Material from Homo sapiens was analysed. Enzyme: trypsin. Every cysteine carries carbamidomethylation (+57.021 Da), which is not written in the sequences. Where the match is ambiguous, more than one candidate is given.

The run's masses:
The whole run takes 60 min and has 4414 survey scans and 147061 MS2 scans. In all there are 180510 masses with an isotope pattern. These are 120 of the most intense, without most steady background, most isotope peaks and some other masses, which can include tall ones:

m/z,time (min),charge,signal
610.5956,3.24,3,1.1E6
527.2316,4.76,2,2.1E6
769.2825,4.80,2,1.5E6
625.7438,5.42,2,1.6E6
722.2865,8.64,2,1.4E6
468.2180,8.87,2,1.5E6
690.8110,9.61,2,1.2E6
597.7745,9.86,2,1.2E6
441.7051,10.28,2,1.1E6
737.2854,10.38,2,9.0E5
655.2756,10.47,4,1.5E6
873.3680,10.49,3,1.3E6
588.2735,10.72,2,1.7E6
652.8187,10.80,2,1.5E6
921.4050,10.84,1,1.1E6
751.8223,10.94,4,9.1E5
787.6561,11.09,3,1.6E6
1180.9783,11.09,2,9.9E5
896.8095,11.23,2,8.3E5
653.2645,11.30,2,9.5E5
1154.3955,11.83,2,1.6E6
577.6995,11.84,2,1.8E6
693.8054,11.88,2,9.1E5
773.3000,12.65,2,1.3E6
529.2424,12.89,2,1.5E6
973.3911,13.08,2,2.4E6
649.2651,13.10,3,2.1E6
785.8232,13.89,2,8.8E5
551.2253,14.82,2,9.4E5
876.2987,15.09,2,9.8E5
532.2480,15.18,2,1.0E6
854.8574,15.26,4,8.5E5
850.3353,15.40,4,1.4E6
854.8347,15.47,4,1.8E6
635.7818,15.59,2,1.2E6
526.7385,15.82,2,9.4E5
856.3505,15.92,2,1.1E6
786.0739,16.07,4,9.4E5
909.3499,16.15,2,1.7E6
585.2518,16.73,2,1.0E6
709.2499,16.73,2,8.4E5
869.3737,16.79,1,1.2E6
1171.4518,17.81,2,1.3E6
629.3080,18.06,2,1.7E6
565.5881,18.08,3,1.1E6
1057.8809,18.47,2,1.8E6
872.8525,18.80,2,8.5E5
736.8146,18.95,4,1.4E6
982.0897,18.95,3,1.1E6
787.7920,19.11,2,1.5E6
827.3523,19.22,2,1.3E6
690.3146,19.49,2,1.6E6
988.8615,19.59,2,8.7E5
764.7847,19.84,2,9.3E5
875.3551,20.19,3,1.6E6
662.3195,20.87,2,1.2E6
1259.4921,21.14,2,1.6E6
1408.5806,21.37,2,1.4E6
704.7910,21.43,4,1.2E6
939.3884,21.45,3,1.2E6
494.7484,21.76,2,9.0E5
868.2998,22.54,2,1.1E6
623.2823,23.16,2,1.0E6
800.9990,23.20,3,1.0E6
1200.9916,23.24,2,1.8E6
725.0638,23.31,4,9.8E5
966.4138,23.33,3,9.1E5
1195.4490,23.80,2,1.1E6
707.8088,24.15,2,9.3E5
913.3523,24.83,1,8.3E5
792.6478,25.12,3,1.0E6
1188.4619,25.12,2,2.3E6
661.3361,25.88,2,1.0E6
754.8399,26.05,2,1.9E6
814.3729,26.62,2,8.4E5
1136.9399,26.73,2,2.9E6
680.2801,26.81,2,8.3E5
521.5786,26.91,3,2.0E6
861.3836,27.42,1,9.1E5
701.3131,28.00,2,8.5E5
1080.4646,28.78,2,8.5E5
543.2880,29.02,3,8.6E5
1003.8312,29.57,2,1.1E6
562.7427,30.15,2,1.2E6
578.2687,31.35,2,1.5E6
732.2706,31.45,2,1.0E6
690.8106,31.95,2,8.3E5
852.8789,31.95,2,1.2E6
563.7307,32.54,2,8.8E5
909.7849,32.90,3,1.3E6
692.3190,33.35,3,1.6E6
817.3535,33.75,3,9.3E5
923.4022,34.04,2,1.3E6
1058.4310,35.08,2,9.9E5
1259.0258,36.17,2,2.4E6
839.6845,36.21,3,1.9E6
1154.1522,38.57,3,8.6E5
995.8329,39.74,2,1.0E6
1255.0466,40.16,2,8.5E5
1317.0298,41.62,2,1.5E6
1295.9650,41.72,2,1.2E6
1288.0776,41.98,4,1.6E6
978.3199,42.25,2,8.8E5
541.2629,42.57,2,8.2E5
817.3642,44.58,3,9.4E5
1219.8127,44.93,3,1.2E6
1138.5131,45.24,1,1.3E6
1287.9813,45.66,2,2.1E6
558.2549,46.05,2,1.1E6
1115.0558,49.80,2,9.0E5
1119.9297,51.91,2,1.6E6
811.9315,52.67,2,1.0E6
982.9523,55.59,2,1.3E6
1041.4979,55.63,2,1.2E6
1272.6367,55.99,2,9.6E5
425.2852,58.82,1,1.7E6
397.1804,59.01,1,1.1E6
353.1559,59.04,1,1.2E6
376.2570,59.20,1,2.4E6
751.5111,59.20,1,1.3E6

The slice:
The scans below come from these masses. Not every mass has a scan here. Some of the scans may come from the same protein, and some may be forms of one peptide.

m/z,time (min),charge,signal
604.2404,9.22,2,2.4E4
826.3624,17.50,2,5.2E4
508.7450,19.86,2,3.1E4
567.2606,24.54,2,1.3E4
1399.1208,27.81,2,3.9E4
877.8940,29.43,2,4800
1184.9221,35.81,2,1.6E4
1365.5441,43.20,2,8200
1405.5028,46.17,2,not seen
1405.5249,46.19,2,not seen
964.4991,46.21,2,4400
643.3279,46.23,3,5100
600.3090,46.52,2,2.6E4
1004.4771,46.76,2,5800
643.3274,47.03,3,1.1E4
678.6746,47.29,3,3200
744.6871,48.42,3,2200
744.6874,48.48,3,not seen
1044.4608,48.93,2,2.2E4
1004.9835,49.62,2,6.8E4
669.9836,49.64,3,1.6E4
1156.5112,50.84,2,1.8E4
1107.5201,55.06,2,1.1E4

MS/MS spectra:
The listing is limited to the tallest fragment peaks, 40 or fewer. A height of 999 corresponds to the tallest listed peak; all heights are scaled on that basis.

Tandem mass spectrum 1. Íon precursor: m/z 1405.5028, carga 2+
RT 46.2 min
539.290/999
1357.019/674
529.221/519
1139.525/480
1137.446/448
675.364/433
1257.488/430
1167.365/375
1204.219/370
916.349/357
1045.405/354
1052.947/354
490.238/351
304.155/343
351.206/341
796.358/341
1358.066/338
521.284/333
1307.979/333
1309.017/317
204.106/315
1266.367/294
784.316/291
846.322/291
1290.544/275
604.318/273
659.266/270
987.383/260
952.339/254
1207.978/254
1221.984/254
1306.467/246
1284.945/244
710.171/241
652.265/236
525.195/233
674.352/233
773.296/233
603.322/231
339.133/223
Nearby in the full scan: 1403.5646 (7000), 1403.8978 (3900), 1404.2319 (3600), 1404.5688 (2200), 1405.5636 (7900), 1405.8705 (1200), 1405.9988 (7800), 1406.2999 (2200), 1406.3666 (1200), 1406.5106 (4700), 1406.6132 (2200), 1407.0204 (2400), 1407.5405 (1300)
Peptide: AEAGEAEEEAGAGS[Phospho]GS[Phospho]EAEEDALWER
ID confidence: low, 60%
Close rivals: something unlisted - low, 40%
Protein: Caspase recruitment domain-containing protein 10 (CARD10, Q9BWT7), if the peptide is right
Annotation: 490.238 y3; 603.322 y4; 674.352 y5; 529.221 b6; 916.349 b9; 987.383 b10

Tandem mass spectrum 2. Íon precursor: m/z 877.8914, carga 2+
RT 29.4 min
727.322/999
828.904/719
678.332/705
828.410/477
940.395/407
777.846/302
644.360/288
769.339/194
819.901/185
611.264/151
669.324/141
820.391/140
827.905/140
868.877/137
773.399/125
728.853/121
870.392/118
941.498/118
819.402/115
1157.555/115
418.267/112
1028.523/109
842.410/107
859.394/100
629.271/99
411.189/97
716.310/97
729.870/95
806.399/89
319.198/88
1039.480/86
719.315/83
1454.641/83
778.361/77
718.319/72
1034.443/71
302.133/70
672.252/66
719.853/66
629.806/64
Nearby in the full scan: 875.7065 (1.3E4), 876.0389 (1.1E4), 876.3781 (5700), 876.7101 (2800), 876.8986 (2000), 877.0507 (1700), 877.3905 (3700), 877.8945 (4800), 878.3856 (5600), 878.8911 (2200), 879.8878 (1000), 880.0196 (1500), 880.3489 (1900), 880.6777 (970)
Peptide: AETPTESVS[Phospho]EPEVATK
ID confidence: very high, 99%
Protein: DNA ligase 1 (LIG1, P18858)
Annotation: 319.198 y3; 418.267 y4; 644.360 y6; 773.399 y7; 940.395 y8; 1039.480 y9; 727.322 y13^2; 777.846 y14^2; 302.133 b3; 629.271 b6; 716.310 b7; 842.410 y8-98; 941.498 y9-98; 1028.523 y10-98; 1157.555 y11-98; 629.806 y12-98^2; 678.332 y13-98^2; 718.319 y13-18^2; 728.853 y14-98^2; 769.339 y14-17^2; 611.264 b6-18; 828.904 precursor-98^2; 868.877 precursor-18^2

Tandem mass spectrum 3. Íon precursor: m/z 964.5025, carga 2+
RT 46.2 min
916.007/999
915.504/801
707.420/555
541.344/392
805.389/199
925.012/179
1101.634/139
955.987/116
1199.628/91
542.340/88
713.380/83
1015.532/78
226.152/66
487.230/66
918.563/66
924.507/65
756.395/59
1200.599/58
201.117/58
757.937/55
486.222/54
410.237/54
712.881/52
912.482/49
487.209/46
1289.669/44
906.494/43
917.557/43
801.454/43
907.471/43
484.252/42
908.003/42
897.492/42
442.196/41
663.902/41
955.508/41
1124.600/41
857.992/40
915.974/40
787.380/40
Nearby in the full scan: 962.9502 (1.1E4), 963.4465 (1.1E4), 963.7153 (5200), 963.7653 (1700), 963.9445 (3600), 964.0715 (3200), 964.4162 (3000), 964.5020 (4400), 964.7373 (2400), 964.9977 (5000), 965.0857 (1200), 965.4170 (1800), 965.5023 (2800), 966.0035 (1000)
Peptide: DLSTSPKPSPIPS[Phospho]PVLGR
ID confidence: very high, 99%
Protein: EH domain-binding protein 1 (EHBP1, Q8NDI1)
Annotation: 541.344 y5; 805.389 y7; 1015.532 y9; 1199.628 y11; 712.881 y13^2; 756.395 y14^2; 707.420 y7-98; 787.380 y7-18; 917.557 y9-98; 1101.634 y11-98; 663.902 y13-98^2; 757.937 y15-98^2; 801.454 y16-98^2; 857.992 y17-98^2; 486.222 b5-18; 1289.669 b13-98; 915.504 precursor-98^2; 955.508 precursor-18^2; 955.987 precursor-17^2; 226.152 internal PK; 410.237 internal SPKP; 713.380 y13^2 iso1; 916.007 precursor-98^2 iso1

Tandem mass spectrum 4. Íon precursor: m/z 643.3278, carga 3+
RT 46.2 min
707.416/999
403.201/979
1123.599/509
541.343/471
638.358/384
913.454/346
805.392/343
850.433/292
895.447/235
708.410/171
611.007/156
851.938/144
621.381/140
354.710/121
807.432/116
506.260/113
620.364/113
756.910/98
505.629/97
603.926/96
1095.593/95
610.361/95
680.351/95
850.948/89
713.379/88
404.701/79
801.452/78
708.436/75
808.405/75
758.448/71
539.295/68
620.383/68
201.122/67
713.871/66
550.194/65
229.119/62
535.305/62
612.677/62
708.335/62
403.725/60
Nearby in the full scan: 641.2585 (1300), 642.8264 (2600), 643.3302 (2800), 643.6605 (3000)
Peptide: DLSTSPKPSPIPS[Phospho]PVLGR
ID confidence: high, 90%
Protein: EH domain-binding protein 1 (EHBP1, Q8NDI1)
Annotation: 541.343 y5; 708.335 y6; 805.392 y7; 403.201 y7^2; 850.433 y16^2; 229.119 b2; 913.454 b9; 1123.599 b11; 610.361 y6-98; 707.416 y7-98; 801.452 y16-98^2; 808.405 b8-18; 895.447 b9-18; 201.122 a2; 1095.593 a11

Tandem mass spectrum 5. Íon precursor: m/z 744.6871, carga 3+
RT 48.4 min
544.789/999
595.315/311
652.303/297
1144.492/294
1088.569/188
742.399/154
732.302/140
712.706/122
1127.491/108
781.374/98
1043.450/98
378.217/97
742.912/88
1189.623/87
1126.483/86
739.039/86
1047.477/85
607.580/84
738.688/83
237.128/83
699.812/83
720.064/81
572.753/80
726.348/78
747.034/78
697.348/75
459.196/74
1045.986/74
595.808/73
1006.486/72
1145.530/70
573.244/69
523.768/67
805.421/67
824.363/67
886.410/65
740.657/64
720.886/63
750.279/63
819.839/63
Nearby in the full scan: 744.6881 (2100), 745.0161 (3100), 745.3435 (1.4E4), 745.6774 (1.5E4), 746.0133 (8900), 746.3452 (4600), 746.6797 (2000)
Peptide: HSSGSLT[Phospho]PPVTPPITPSSSFR
ID confidence: very low, 20%
Close rivals: HSSGS[Phospho]LTPPVTPPITPSSSFR - very low, 15%; HS[Phospho]SGSLTPPVTPPITPSSSFR - very low, 15%; HSS[Phospho]GSLTPPVTPPITPSSSFR - very low, 10%; something unlisted - low, 40%
Too few site-determining ions to place the modification firmly.
Protein: Juxtaposed with another zinc finger protein 1 (JAZF1, Q86VZ6), if the peptide is right
Annotation (top candidate): 781.374 y7; 1088.569 y10; 544.789 y10^2; 1189.623 y11; 595.315 y11^2; 750.279 b7; 1043.450 b10; 1144.492 b11; 572.753 b11^2; 726.348 b14^2; 652.303 b7-98; 1126.483 b11-18; 523.768 b11-98^2; 738.688 precursor-18^3; 1127.491 b11-18 iso1

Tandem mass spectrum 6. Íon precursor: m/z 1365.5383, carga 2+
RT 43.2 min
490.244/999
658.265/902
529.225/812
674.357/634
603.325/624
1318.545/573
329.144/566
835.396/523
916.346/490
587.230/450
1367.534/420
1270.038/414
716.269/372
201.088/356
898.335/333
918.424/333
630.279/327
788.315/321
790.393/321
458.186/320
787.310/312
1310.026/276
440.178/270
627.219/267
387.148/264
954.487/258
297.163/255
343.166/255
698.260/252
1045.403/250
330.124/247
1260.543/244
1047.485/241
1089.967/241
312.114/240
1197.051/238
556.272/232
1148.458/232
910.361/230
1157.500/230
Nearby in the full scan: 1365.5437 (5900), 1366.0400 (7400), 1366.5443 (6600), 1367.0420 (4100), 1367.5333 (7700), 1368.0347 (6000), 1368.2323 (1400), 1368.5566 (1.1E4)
Peptide: AEAGEAEEEAGAGSGS[Phospho]EAEEDALWER
ID confidence: moderate, 65%
Close rivals: AEAGEAEEEAGAGS[Phospho]GSEAEEDALWER - very low, 25%
Too few site-determining ions to place the modification firmly.
Protein: Caspase recruitment domain-containing protein 10 (CARD10, Q9BWT7)
Annotation (top candidate): 490.244 y3; 603.325 y4; 674.357 y5; 918.424 y7; 1047.485 y8; 201.088 b2; 329.144 b4; 458.186 b5; 529.225 b6; 658.265 b7; 787.310 b8; 916.346 b9; 440.178 b5-18; 898.335 b9-18; 387.148 internal EAGE

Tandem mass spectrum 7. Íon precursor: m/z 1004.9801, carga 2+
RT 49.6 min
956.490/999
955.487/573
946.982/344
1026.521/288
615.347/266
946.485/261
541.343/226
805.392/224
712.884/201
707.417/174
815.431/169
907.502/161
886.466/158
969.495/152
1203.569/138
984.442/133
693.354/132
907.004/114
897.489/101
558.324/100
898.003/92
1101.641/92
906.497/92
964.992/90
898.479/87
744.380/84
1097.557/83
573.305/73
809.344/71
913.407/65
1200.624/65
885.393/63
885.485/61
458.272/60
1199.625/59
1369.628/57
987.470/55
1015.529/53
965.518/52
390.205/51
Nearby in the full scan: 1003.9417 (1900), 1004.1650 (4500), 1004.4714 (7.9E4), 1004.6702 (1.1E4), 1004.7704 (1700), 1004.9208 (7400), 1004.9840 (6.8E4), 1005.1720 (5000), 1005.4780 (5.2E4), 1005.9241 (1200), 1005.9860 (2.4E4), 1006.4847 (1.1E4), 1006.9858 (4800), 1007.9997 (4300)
Peptide: DLSTS[Phospho]PKPSPIPS[Phospho]PVLGR via the M+1 peak
ID confidence: moderate, 70%
Close rivals: DLS[Phospho]TSPKPSPIPS[Phospho]PVLGR via the M+1 peak - very low, 15%; DLST[Phospho]SPKPSPIPS[Phospho]PVLGR via the M+1 peak - very low, 5%
Too few site-determining ions to place the modification firmly.
Protein: EH domain-binding protein 1 (EHBP1, Q8NDI1)
Annotation (top candidate): 541.343 y5; 805.392 y7; 1015.529 y9; 1199.625 y11; 712.884 y13^2; 946.982 y17^2; 809.344 b7; 1203.569 b11; 707.417 y7-98; 1101.641 y11-98; 1369.628 b13-98; 955.487 precursor-98^2; 1200.624 y11 iso1

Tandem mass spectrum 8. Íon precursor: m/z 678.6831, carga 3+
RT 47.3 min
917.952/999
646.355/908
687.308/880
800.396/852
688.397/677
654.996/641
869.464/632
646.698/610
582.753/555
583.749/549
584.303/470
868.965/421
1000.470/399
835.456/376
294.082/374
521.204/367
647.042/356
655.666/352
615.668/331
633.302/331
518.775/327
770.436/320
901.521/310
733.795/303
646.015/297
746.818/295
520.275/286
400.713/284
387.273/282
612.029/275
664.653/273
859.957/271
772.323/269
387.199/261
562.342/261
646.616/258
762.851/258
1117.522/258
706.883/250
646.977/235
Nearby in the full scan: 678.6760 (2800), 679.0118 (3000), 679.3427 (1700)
Peptide: AKS[Phospho]YEILLHEVPIEGQK
ID confidence: low, 55%
Close rivals: AKSY[Phospho]EILLHEVPIEGQK - very low, 35%
Too few site-determining ions to place the modification firmly.
Protein: Krev interaction trapped protein 1 (KRIT1, O00522)
Annotation (top candidate): 770.436 y7; 518.775 y9^2; 688.397 y12^2; 917.952 y15^2; 654.996 y16^3; 772.323 b6; 868.965 y15-98^2; 646.015 precursor-98^3; 869.464 y15-98^2 iso1

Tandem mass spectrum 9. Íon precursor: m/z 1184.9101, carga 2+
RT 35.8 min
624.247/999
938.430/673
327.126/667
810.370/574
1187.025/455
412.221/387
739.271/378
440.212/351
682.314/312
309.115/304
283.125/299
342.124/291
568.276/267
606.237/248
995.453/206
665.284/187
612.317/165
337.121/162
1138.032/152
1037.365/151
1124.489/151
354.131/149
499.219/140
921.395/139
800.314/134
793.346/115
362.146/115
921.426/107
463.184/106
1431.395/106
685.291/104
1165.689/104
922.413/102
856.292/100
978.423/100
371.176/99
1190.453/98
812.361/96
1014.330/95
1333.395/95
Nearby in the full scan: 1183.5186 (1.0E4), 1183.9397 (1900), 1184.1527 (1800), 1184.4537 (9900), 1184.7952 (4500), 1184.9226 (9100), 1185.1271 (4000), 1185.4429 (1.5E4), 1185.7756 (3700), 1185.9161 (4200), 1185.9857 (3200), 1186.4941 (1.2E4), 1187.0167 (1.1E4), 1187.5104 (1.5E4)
Peptide: [Gln->pyro-Glu]-QSQIQNQQGEDS[Phospho]GS[Phospho]DPEDTY
ID confidence: very high, 99%
Protein: DNA ligase 1 (LIG1, P18858)
Annotation: 283.125 y2; 624.247 y5; 739.271 y6; 1431.395 y12; 327.126 b3; 440.212 b4; 568.276 b5; 682.314 b6; 810.370 b7; 938.430 b8; 995.453 b9; 1124.489 b10; 606.237 y5-18; 1333.395 y12-98; 309.115 b3-18; 665.284 b6-17; 793.346 b7-17; 921.395 b8-17; 978.423 b9-17

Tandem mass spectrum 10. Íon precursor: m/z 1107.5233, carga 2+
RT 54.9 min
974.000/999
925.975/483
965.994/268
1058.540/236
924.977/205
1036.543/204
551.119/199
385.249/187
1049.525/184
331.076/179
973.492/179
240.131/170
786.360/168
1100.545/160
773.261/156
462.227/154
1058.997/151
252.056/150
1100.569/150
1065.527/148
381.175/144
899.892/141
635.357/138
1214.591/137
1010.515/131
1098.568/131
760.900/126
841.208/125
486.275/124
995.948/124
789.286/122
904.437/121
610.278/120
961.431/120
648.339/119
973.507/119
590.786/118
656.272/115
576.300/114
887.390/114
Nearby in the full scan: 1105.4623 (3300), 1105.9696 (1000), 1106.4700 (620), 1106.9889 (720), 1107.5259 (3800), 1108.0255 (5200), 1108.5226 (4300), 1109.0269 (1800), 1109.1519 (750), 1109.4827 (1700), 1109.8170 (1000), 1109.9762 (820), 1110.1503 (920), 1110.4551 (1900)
Peptide: S[Phospho]TPPPNNLVNPVQELETER
ID confidence: moderate, 65%
Close rivals: ST[Phospho]PPPNNLVNPVQELETER - very low, 25%
Too few site-determining ions to place the modification firmly.
Protein: EH domain-binding protein 1 (EHBP1, Q8NDI1)
Annotation (top candidate): 904.437 y7; 1100.569 y9; 1214.591 y10; 924.977 y16^2; 973.507 y17^2; 648.339 y11-18^2; 462.227 b5-98; 1058.540 precursor-98^2

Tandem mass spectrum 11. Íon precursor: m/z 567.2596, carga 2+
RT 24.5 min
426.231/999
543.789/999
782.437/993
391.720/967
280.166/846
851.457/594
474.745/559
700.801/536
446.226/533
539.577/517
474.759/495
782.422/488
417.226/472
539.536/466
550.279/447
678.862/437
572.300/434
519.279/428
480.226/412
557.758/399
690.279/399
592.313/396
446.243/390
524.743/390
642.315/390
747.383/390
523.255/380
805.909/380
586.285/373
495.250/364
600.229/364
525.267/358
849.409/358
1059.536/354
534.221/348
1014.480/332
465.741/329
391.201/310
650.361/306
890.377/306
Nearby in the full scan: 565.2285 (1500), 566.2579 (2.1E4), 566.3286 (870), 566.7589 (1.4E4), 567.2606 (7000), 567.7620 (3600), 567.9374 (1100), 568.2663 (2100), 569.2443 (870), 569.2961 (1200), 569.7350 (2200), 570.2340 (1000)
Peptide: SPS[Phospho]PLQAPEK
ID confidence: high, 85%
Close rivals: S[Phospho]PSPLQAPEK - very low, 10%
Too few site-determining ions to place the modification firmly.
Protein: Protein EFR3 homolog B (EFR3B, Q9Y2G0)
Annotation (top candidate): 572.300 y5; 782.437 y7; 391.720 y7^2; 690.279 b6; 426.231 y4-18; 851.457 y8-98; 474.759 y9-98^2; 592.313 b6-98

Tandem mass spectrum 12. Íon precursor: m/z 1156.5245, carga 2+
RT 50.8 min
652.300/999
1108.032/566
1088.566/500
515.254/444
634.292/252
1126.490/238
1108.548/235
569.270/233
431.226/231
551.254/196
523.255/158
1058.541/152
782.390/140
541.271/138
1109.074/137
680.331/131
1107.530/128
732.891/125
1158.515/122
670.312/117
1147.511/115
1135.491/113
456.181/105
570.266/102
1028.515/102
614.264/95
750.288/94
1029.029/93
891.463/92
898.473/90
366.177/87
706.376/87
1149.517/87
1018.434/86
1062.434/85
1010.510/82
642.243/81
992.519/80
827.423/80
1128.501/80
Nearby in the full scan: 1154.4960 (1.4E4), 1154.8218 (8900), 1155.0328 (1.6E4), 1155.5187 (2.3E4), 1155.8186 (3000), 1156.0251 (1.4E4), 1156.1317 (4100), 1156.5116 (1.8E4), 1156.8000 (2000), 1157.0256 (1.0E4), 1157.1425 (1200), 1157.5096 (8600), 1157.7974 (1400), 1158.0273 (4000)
Peptide: HSSGSLT[Phospho]PPVT[Phospho]PPITPSSSFR
ID confidence: high, 90%
Protein: Juxtaposed with another zinc finger protein 1 (JAZF1, Q86VZ6)
Annotation: 680.331 y6; 1088.566 y10; 456.181 b5; 732.891 y14-98^2; 551.254 b6-18; 652.300 b7-98; 1126.490 b11-98; 1107.530 precursor-98^2; 1147.511 precursor-18^2

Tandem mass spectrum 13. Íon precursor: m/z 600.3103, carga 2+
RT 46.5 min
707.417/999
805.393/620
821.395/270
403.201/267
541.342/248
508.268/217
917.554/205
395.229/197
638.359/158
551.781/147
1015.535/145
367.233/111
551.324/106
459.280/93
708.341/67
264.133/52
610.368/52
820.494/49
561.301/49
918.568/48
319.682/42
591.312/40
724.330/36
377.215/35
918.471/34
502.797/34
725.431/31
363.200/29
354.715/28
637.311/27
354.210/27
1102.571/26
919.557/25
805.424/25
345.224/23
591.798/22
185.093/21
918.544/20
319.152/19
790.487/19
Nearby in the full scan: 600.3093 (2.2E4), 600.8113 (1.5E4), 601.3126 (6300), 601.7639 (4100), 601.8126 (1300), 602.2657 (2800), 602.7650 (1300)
Compared with scan 4, the neutral mass is about 728.36 Da lighter. Shared peaks include scan 4's y5, y6, y7 and y7^2. Moved by the same mass: scan 4's b9 to 185.093 (b2 here).
Peptide: PSPIPS[Phospho]PVLGR
ID confidence: very high, 99%
Protein: EH domain-binding protein 1 (EHBP1, Q8NDI1)
Annotation: 345.224 y3; 541.342 y5; 708.341 y6; 805.393 y7; 403.201 y7^2; 918.471 y8; 1015.535 y9; 508.268 y9^2; 1102.571 y10; 551.781 y10^2; 185.093 b2; 395.229 b4; 610.368 y6-98; 707.417 y7-98; 354.210 y7-98^2; 820.494 y8-98; 917.554 y9-98; 459.280 y9-98^2; 502.797 y10-98^2; 264.133 b3-18; 377.215 b4-18; 561.301 b6-98; 367.233 a4; 551.324 precursor-98^2; 591.312 precursor-18^2; 591.798 precursor-17^2

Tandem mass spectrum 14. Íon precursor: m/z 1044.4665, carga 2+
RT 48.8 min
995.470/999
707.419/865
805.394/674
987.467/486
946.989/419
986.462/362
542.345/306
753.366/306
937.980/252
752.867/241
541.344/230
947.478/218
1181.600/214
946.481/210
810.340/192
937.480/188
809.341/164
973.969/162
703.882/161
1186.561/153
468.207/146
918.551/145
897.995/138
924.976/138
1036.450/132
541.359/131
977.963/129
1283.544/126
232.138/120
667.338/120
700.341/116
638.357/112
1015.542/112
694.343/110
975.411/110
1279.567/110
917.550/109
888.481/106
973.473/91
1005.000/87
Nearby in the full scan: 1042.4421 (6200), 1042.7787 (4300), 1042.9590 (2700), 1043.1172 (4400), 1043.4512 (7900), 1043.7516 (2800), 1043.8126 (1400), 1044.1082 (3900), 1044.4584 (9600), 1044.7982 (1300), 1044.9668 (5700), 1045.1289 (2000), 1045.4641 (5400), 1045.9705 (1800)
Against scan 3, the neutral mass is about 159.93 Da heavier. Recurring here: that scan's y5, y7 and y9.
Peptide: DLSTS[Phospho]PKPS[Phospho]PIPS[Phospho]PVLGR
ID confidence: low, 55%
Close rivals: DLS[Phospho]TSPKPS[Phospho]PIPS[Phospho]PVLGR - very low, 25%; DLST[Phospho]SPKPS[Phospho]PIPS[Phospho]PVLGR - very low, 5%; something unlisted - very low, 15%
Too few site-determining ions to place the modification firmly.
Protein: EH domain-binding protein 1 (EHBP1, Q8NDI1)
Annotation (top candidate): 232.138 y2; 541.344 y5; 805.394 y7; 1015.542 y9; 1279.567 y11; 752.867 y13^2; 809.341 b7; 1283.544 b11; 707.419 y7-98; 917.550 y9-98; 1181.600 y11-98; 703.882 y13-98^2; 975.411 b9-98; 995.470 precursor-98^2; 700.341 internal PKPS[Phospho]PI; 753.366 y13^2 iso1

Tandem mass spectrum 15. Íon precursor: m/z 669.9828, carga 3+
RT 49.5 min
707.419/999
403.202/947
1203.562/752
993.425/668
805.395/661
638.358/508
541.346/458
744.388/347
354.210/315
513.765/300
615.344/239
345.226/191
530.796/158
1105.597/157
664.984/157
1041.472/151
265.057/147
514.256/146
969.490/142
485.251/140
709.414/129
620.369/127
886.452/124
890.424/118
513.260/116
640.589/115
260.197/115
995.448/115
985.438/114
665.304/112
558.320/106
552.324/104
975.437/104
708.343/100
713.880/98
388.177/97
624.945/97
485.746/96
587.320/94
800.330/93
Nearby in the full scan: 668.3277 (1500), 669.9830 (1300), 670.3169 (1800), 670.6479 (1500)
Relative to scan 4, this peptide measures about 79.97 Da heavier. Recurring here: that scan's y5, y6, y7 and y7^2. Moved by the same mass, divided by the ion's charge: scan 4's b9 to 993.425, b11 to 1203.562, y16^2 to 890.424.
Peptide: DLSTS[Phospho]PKPSPIPS[Phospho]PVLGR
ID confidence: low, 55%
Close rivals: DLS[Phospho]TSPKPSPIPS[Phospho]PVLGR - very low, 15%; DLSTSPKPS[Phospho]PIPS[Phospho]PVLGR - very low, 10%; DLST[Phospho]SPKPSPIPS[Phospho]PVLGR - very low, 5%
Too few site-determining ions to place the modification firmly.
Protein: EH domain-binding protein 1 (EHBP1, Q8NDI1)
Annotation (top candidate): 345.226 y3; 541.346 y5; 708.343 y6; 805.395 y7; 403.202 y7^2; 890.424 y16^2; 993.425 b9; 1203.562 b11; 707.419 y7-98; 354.210 y7-98^2; 1105.597 b11-98; 265.057 internal S[Phospho]P

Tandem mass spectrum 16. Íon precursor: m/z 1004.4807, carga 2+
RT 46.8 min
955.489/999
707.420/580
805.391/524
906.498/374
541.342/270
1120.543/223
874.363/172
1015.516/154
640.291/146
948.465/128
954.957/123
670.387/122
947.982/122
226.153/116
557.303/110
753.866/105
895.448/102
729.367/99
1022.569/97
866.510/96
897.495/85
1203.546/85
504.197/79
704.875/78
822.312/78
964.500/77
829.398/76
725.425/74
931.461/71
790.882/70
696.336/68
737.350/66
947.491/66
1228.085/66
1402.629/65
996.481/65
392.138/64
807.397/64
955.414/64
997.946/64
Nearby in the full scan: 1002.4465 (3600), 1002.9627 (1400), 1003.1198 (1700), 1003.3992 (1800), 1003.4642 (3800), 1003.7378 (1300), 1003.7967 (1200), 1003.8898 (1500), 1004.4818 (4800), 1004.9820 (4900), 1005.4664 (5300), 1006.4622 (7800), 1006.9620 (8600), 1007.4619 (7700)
Compared with scan 3, this peptide measures about 79.96 Da heavier. The peaks in common include that scan's y5, y7 and y9.
Peptide: DLSTSPKPS[Phospho]PIPS[Phospho]PVLGR
ID confidence: low, 60%
Close rivals: something unlisted - low, 40%
Protein: EH domain-binding protein 1 (EHBP1, Q8NDI1), if the peptide is right
Annotation: 541.342 y5; 805.391 y7; 1015.516 y9; 640.291 y11^2; 729.367 b7; 1203.546 b11; 707.420 y7-98; 895.448 b9-98; 955.489 precursor-98^2; 226.153 internal PK

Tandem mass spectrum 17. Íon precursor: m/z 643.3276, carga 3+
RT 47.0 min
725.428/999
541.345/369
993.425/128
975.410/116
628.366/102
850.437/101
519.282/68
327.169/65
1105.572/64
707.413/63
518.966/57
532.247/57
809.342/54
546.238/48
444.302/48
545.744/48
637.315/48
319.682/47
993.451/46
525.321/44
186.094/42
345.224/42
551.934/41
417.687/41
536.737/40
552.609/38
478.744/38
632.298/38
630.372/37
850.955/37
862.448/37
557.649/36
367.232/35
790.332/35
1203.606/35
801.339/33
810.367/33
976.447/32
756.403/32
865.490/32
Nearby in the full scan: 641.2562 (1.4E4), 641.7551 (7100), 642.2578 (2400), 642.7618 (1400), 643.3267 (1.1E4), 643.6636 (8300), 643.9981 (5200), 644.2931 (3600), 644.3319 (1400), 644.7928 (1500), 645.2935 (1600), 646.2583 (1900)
Peptide: DLSTS[Phospho]PKPSPIPSPVLGR
ID confidence: high, 95%
Protein: EH domain-binding protein 1 (EHBP1, Q8NDI1)
Annotation: 345.224 y3; 541.345 y5; 725.428 y7; 756.403 y14^2; 850.437 y16^2; 809.342 b7; 993.425 b9; 545.744 b10^2; 707.413 y7-18; 975.410 b9-18; 536.737 b10-18^2; 367.232 internal PVLG

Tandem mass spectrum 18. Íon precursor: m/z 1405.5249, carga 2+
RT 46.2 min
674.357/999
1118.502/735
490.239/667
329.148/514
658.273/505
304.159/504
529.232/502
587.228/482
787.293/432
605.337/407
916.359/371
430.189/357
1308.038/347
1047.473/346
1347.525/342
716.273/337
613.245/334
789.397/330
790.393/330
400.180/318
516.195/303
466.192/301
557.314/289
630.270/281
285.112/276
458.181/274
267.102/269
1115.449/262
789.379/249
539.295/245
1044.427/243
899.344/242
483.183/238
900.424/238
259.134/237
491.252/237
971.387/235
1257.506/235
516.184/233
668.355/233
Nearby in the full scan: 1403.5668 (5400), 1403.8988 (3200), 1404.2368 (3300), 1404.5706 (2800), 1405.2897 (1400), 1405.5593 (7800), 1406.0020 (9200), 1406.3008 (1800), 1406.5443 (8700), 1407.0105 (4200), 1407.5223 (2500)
Peptide: AEAGEAEEEAGAGS[Phospho]GS[Phospho]EAEEDALWER
ID confidence: very high, 99%
Protein: Caspase recruitment domain-containing protein 10 (CARD10, Q9BWT7)
Annotation: 304.159 y2; 490.239 y3; 674.357 y5; 789.397 y6; 1047.473 y8; 1118.502 y9; 329.148 b4; 458.181 b5; 529.232 b6; 658.273 b7; 916.359 b9; 1044.427 b11; 1115.449 b12; 900.424 y7-18; 630.270 a7; 790.393 y6 iso1

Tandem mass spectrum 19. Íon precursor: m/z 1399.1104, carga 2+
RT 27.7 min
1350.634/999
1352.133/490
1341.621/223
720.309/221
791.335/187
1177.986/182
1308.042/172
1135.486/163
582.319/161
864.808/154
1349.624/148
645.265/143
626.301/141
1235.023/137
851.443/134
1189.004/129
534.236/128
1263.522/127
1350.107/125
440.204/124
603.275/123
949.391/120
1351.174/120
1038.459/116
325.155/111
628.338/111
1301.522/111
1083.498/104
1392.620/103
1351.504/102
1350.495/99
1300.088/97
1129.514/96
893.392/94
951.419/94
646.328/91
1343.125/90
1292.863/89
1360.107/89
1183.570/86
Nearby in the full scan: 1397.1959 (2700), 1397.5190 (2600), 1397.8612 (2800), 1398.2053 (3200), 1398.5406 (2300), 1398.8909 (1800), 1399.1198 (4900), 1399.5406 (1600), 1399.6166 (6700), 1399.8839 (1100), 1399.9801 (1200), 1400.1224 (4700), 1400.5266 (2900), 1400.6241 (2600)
Peptide: LTVENSPKQEAGIS[Phospho]EGQGTAGEEEEK
ID confidence: very low, 35%
Close rivals: LTVENS[Phospho]PKQEAGISEGQGTAGEEEEK - very low, 20%; something unlisted - low, 45%
Too few site-determining ions to place the modification firmly.
Protein: Density-regulated protein (DENR, O43583), if the peptide is right
Annotation (top candidate): 534.236 y4; 791.335 y7; 1263.522 y12; 1177.986 y22^2; 645.265 y5-18

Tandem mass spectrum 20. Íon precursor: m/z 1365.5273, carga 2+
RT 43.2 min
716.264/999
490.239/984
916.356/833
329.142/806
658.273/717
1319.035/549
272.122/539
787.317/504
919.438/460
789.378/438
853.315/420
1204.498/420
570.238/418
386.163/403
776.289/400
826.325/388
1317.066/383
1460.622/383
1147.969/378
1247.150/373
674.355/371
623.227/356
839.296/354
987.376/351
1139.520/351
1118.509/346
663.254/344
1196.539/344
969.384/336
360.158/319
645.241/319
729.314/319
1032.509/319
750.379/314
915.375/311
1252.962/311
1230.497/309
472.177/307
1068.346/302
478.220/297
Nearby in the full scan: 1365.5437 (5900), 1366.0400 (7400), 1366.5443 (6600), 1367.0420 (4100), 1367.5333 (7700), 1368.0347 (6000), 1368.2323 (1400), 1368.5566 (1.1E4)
Against scan 18, this peptide measures about 80.00 Da lighter. Shared peaks include scan 18's b4, b7, b9, y3, y5 and y9.
Peptide: AEAGEAEEEAGAGSGS[Phospho]EAEEDALWER
ID confidence: moderate, 70%
Close rivals: AEAGEAEEEAGAGS[Phospho]GSEAEEDALWER - very low, 20%
Too few site-determining ions to place the modification firmly.
Protein: Caspase recruitment domain-containing protein 10 (CARD10, Q9BWT7)
Annotation (top candidate): 490.239 y3; 674.355 y5; 789.378 y6; 1118.509 y9; 272.122 b3; 329.142 b4; 658.273 b7; 787.317 b8; 916.356 b9; 987.376 b10; 1230.497 y10-17; 1460.622 y13-98; 969.384 b10-18

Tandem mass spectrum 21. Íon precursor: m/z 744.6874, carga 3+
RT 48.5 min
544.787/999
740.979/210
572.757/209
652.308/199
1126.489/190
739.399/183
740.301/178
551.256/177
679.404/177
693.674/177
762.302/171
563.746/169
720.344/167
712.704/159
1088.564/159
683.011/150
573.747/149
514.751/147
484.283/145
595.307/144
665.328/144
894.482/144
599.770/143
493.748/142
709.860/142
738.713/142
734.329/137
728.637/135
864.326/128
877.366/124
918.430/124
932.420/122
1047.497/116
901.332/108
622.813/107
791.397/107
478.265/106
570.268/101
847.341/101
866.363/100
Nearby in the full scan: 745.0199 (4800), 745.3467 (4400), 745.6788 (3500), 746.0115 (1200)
Peptide: HSSGSLT[Phospho]PPVTPPITPSSSFR
ID confidence: low, 40%
Close rivals: HSSGS[Phospho]LTPPVTPPITPSSSFR - very low, 20%; HS[Phospho]SGSLTPPVTPPITPSSSFR - very low, 15%; HSS[Phospho]GSLTPPVTPPITPSSSFR - very low, 15%
Too few site-determining ions to place the modification firmly.
Protein: Juxtaposed with another zinc finger protein 1 (JAZF1, Q86VZ6)
Annotation (top candidate): 894.482 y8; 1088.564 y10; 544.787 y10^2; 595.307 y11^2; 847.341 b8; 572.757 b11^2; 551.256 b6-18; 652.308 b7-98; 1126.489 b11-18; 563.746 b11-18^2

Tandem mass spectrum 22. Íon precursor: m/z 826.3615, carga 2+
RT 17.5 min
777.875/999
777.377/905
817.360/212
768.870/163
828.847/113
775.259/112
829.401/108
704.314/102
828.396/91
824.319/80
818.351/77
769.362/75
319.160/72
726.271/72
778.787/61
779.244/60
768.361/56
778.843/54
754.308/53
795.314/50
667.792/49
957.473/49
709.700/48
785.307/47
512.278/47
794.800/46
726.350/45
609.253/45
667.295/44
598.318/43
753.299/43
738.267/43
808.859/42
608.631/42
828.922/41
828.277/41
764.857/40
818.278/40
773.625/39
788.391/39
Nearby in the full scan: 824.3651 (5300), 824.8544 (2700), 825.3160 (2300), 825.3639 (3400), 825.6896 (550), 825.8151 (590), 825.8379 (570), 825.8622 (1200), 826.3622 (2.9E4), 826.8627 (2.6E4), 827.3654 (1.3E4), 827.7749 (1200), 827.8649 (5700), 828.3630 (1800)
Peptide: RVSADS[Phospho]QPFQHGDK
ID confidence: low, 40%
Close rivals: RVS[Phospho]ADSQPFQHGDK - very low, 20%; something unlisted - low, 40%
Too few site-determining ions to place the modification firmly.
Protein: E3 ubiquitin-protein ligase MIB2 (MIB2, Q96AX9), if the peptide is right
Annotation (top candidate): 319.160 y3; 828.396 y7; 824.319 b7; 667.295 b11^2; 753.299 b13^2; 726.350 b7-98; 704.314 b13-98^2; 777.377 precursor-98^2; 817.360 precursor-18^2; 667.792 b11^2 iso1; 777.875 precursor-98^2 iso1

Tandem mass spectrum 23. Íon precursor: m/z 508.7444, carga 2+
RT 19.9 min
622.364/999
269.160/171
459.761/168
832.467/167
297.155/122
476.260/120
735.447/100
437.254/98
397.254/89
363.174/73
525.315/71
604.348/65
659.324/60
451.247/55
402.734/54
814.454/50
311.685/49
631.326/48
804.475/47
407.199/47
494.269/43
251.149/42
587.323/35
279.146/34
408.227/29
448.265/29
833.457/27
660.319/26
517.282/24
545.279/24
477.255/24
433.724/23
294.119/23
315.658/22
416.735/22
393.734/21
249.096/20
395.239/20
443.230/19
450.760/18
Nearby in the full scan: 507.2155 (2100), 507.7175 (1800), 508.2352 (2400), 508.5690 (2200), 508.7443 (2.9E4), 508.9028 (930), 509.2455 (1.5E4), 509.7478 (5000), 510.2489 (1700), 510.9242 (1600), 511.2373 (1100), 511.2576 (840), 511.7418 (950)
Peptide: NS[Phospho]LPQHLK
ID confidence: very high, 99%
Protein: Interleukin-10 receptor subunit beta (IL10RB, Q08334)
Annotation: 397.254 y3; 525.315 y4; 622.364 y5; 311.685 y5^2; 735.447 y6; 804.475 y7-98; 402.734 y7-98^2; 297.155 b3-98; 659.324 b6-98; 459.761 precursor-98^2; 251.149 internal HL; 363.174 internal PQH; 476.260 internal LPQH

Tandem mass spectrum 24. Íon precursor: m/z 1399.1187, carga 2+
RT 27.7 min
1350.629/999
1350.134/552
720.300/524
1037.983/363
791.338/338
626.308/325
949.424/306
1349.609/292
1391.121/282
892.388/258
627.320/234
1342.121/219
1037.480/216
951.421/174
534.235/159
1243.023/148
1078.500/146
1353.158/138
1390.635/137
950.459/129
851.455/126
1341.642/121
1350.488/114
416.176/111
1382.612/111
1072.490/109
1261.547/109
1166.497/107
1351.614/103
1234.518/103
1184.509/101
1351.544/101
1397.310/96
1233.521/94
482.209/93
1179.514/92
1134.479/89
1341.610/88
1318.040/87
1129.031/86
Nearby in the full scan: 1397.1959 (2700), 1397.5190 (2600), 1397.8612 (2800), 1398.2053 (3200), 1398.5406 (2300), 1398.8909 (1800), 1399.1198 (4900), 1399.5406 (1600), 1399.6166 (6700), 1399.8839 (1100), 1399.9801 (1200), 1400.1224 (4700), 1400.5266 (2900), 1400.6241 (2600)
Peptide: LTVENS[Phospho]PKQEAGISEGQGTAGEEEEK
ID confidence: moderate, 80%
Close rivals: LT[Phospho]VENSPKQEAGISEGQGTAGEEEEK - very low, 5%
Too few site-determining ions to place the modification firmly.
Protein: Density-regulated protein (DENR, O43583)
Annotation (top candidate): 534.235 y4; 720.300 y6; 791.338 y7; 892.388 y8; 1134.479 y11; 1037.480 y20^2; 949.424 b8; 1261.547 b24^2; 1129.031 y22-98^2; 1233.521 y23-18^2; 626.308 b6-98; 851.455 b8-98; 1350.134 precursor-98^2; 1390.635 precursor-17^2; 1037.983 y20^2 iso1; 1350.629 precursor-98^2 iso1

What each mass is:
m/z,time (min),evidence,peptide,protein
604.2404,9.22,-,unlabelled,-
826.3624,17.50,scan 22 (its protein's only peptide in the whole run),RVSADS[Phospho]QPFQHGDK (only a guess),"MIB2, if the peptide is right (rests on one peptide)"
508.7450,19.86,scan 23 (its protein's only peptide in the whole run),NS[Phospho]LPQHLK,IL10RB (rests on one peptide)
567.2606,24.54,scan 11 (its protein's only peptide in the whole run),SPS[Phospho]PLQAPEK (site uncertain),EFR3B (rests on one peptide)
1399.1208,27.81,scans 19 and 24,LTVENS[Phospho]PKQEAGISEGQGTAGEEEEK (site uncertain),DENR
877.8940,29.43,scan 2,AETPTESVS[Phospho]EPEVATK,LIG1
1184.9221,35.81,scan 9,[Gln->pyro-Glu]-QSQIQNQQGEDS[Phospho]GS[Phospho]DPEDTY,LIG1
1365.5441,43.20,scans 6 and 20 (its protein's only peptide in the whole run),AEAGEAEEEAGAGSGS[Phospho]EAEEDALWER (site uncertain),CARD10 (rests on one peptide)
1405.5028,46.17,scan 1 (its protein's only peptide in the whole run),AEAGEAEEEAGAGS[Phospho]GS[Phospho]EAEEDALWER (uncertain),"CARD10, if the peptide is right (rests on one peptide)"
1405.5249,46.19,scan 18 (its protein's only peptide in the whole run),AEAGEAEEEAGAGS[Phospho]GS[Phospho]EAEEDALWER,CARD10 (rests on one peptide)
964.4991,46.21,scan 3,DLSTSPKPSPIPS[Phospho]PVLGR,EHBP1
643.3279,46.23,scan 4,DLSTSPKPSPIPS[Phospho]PVLGR,EHBP1
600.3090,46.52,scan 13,PSPIPS[Phospho]PVLGR,EHBP1
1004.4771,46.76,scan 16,DLSTSPKPS[Phospho]PIPS[Phospho]PVLGR (uncertain),"EHBP1, if the peptide is right"
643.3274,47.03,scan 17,DLSTS[Phospho]PKPSPIPSPVLGR,EHBP1
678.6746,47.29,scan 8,AKS[Phospho]YEILLHEVPIEGQK (site uncertain),KRIT1
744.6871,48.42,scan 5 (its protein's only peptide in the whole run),HSSGSLT[Phospho]PPVTPPITPSSSFR (only a guess),"JAZF1, if the peptide is right (rests on one peptide)"
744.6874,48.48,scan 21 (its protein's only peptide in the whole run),HSSGSLT[Phospho]PPVTPPITPSSSFR (site uncertain),JAZF1 (rests on one peptide)
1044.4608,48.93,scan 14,DLSTS[Phospho]PKPS[Phospho]PIPS[Phospho]PVLGR (site uncertain),EHBP1
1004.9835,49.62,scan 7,DLSTS[Phospho]PKPSPIPS[Phospho]PVLGR via the M+1 peak (site uncertain),EHBP1
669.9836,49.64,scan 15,DLSTS[Phospho]PKPSPIPS[Phospho]PVLGR (site uncertain),EHBP1
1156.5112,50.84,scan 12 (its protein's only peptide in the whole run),HSSGSLT[Phospho]PPVT[Phospho]PPITPSSSFR,JAZF1 (rests on one peptide)
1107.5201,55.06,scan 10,S[Phospho]TPPPNNLVNPVQELETER (site uncertain),EHBP1

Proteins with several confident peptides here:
- Scans 2 and 9: 2 peptides of DNA ligase 1 (LIG1, P18858). These scans cover residues 193-208 and 900-919 of its 919 residues.
- Scans 3, 4, 7, 10, 13, 14, 15 and 17: 3 peptides of EH domain-binding protein 1 (EHBP1, Q8NDI1). These scans cover residues 377-395 and 424-441 of its 1231 residues. Scan 16 may belong here too.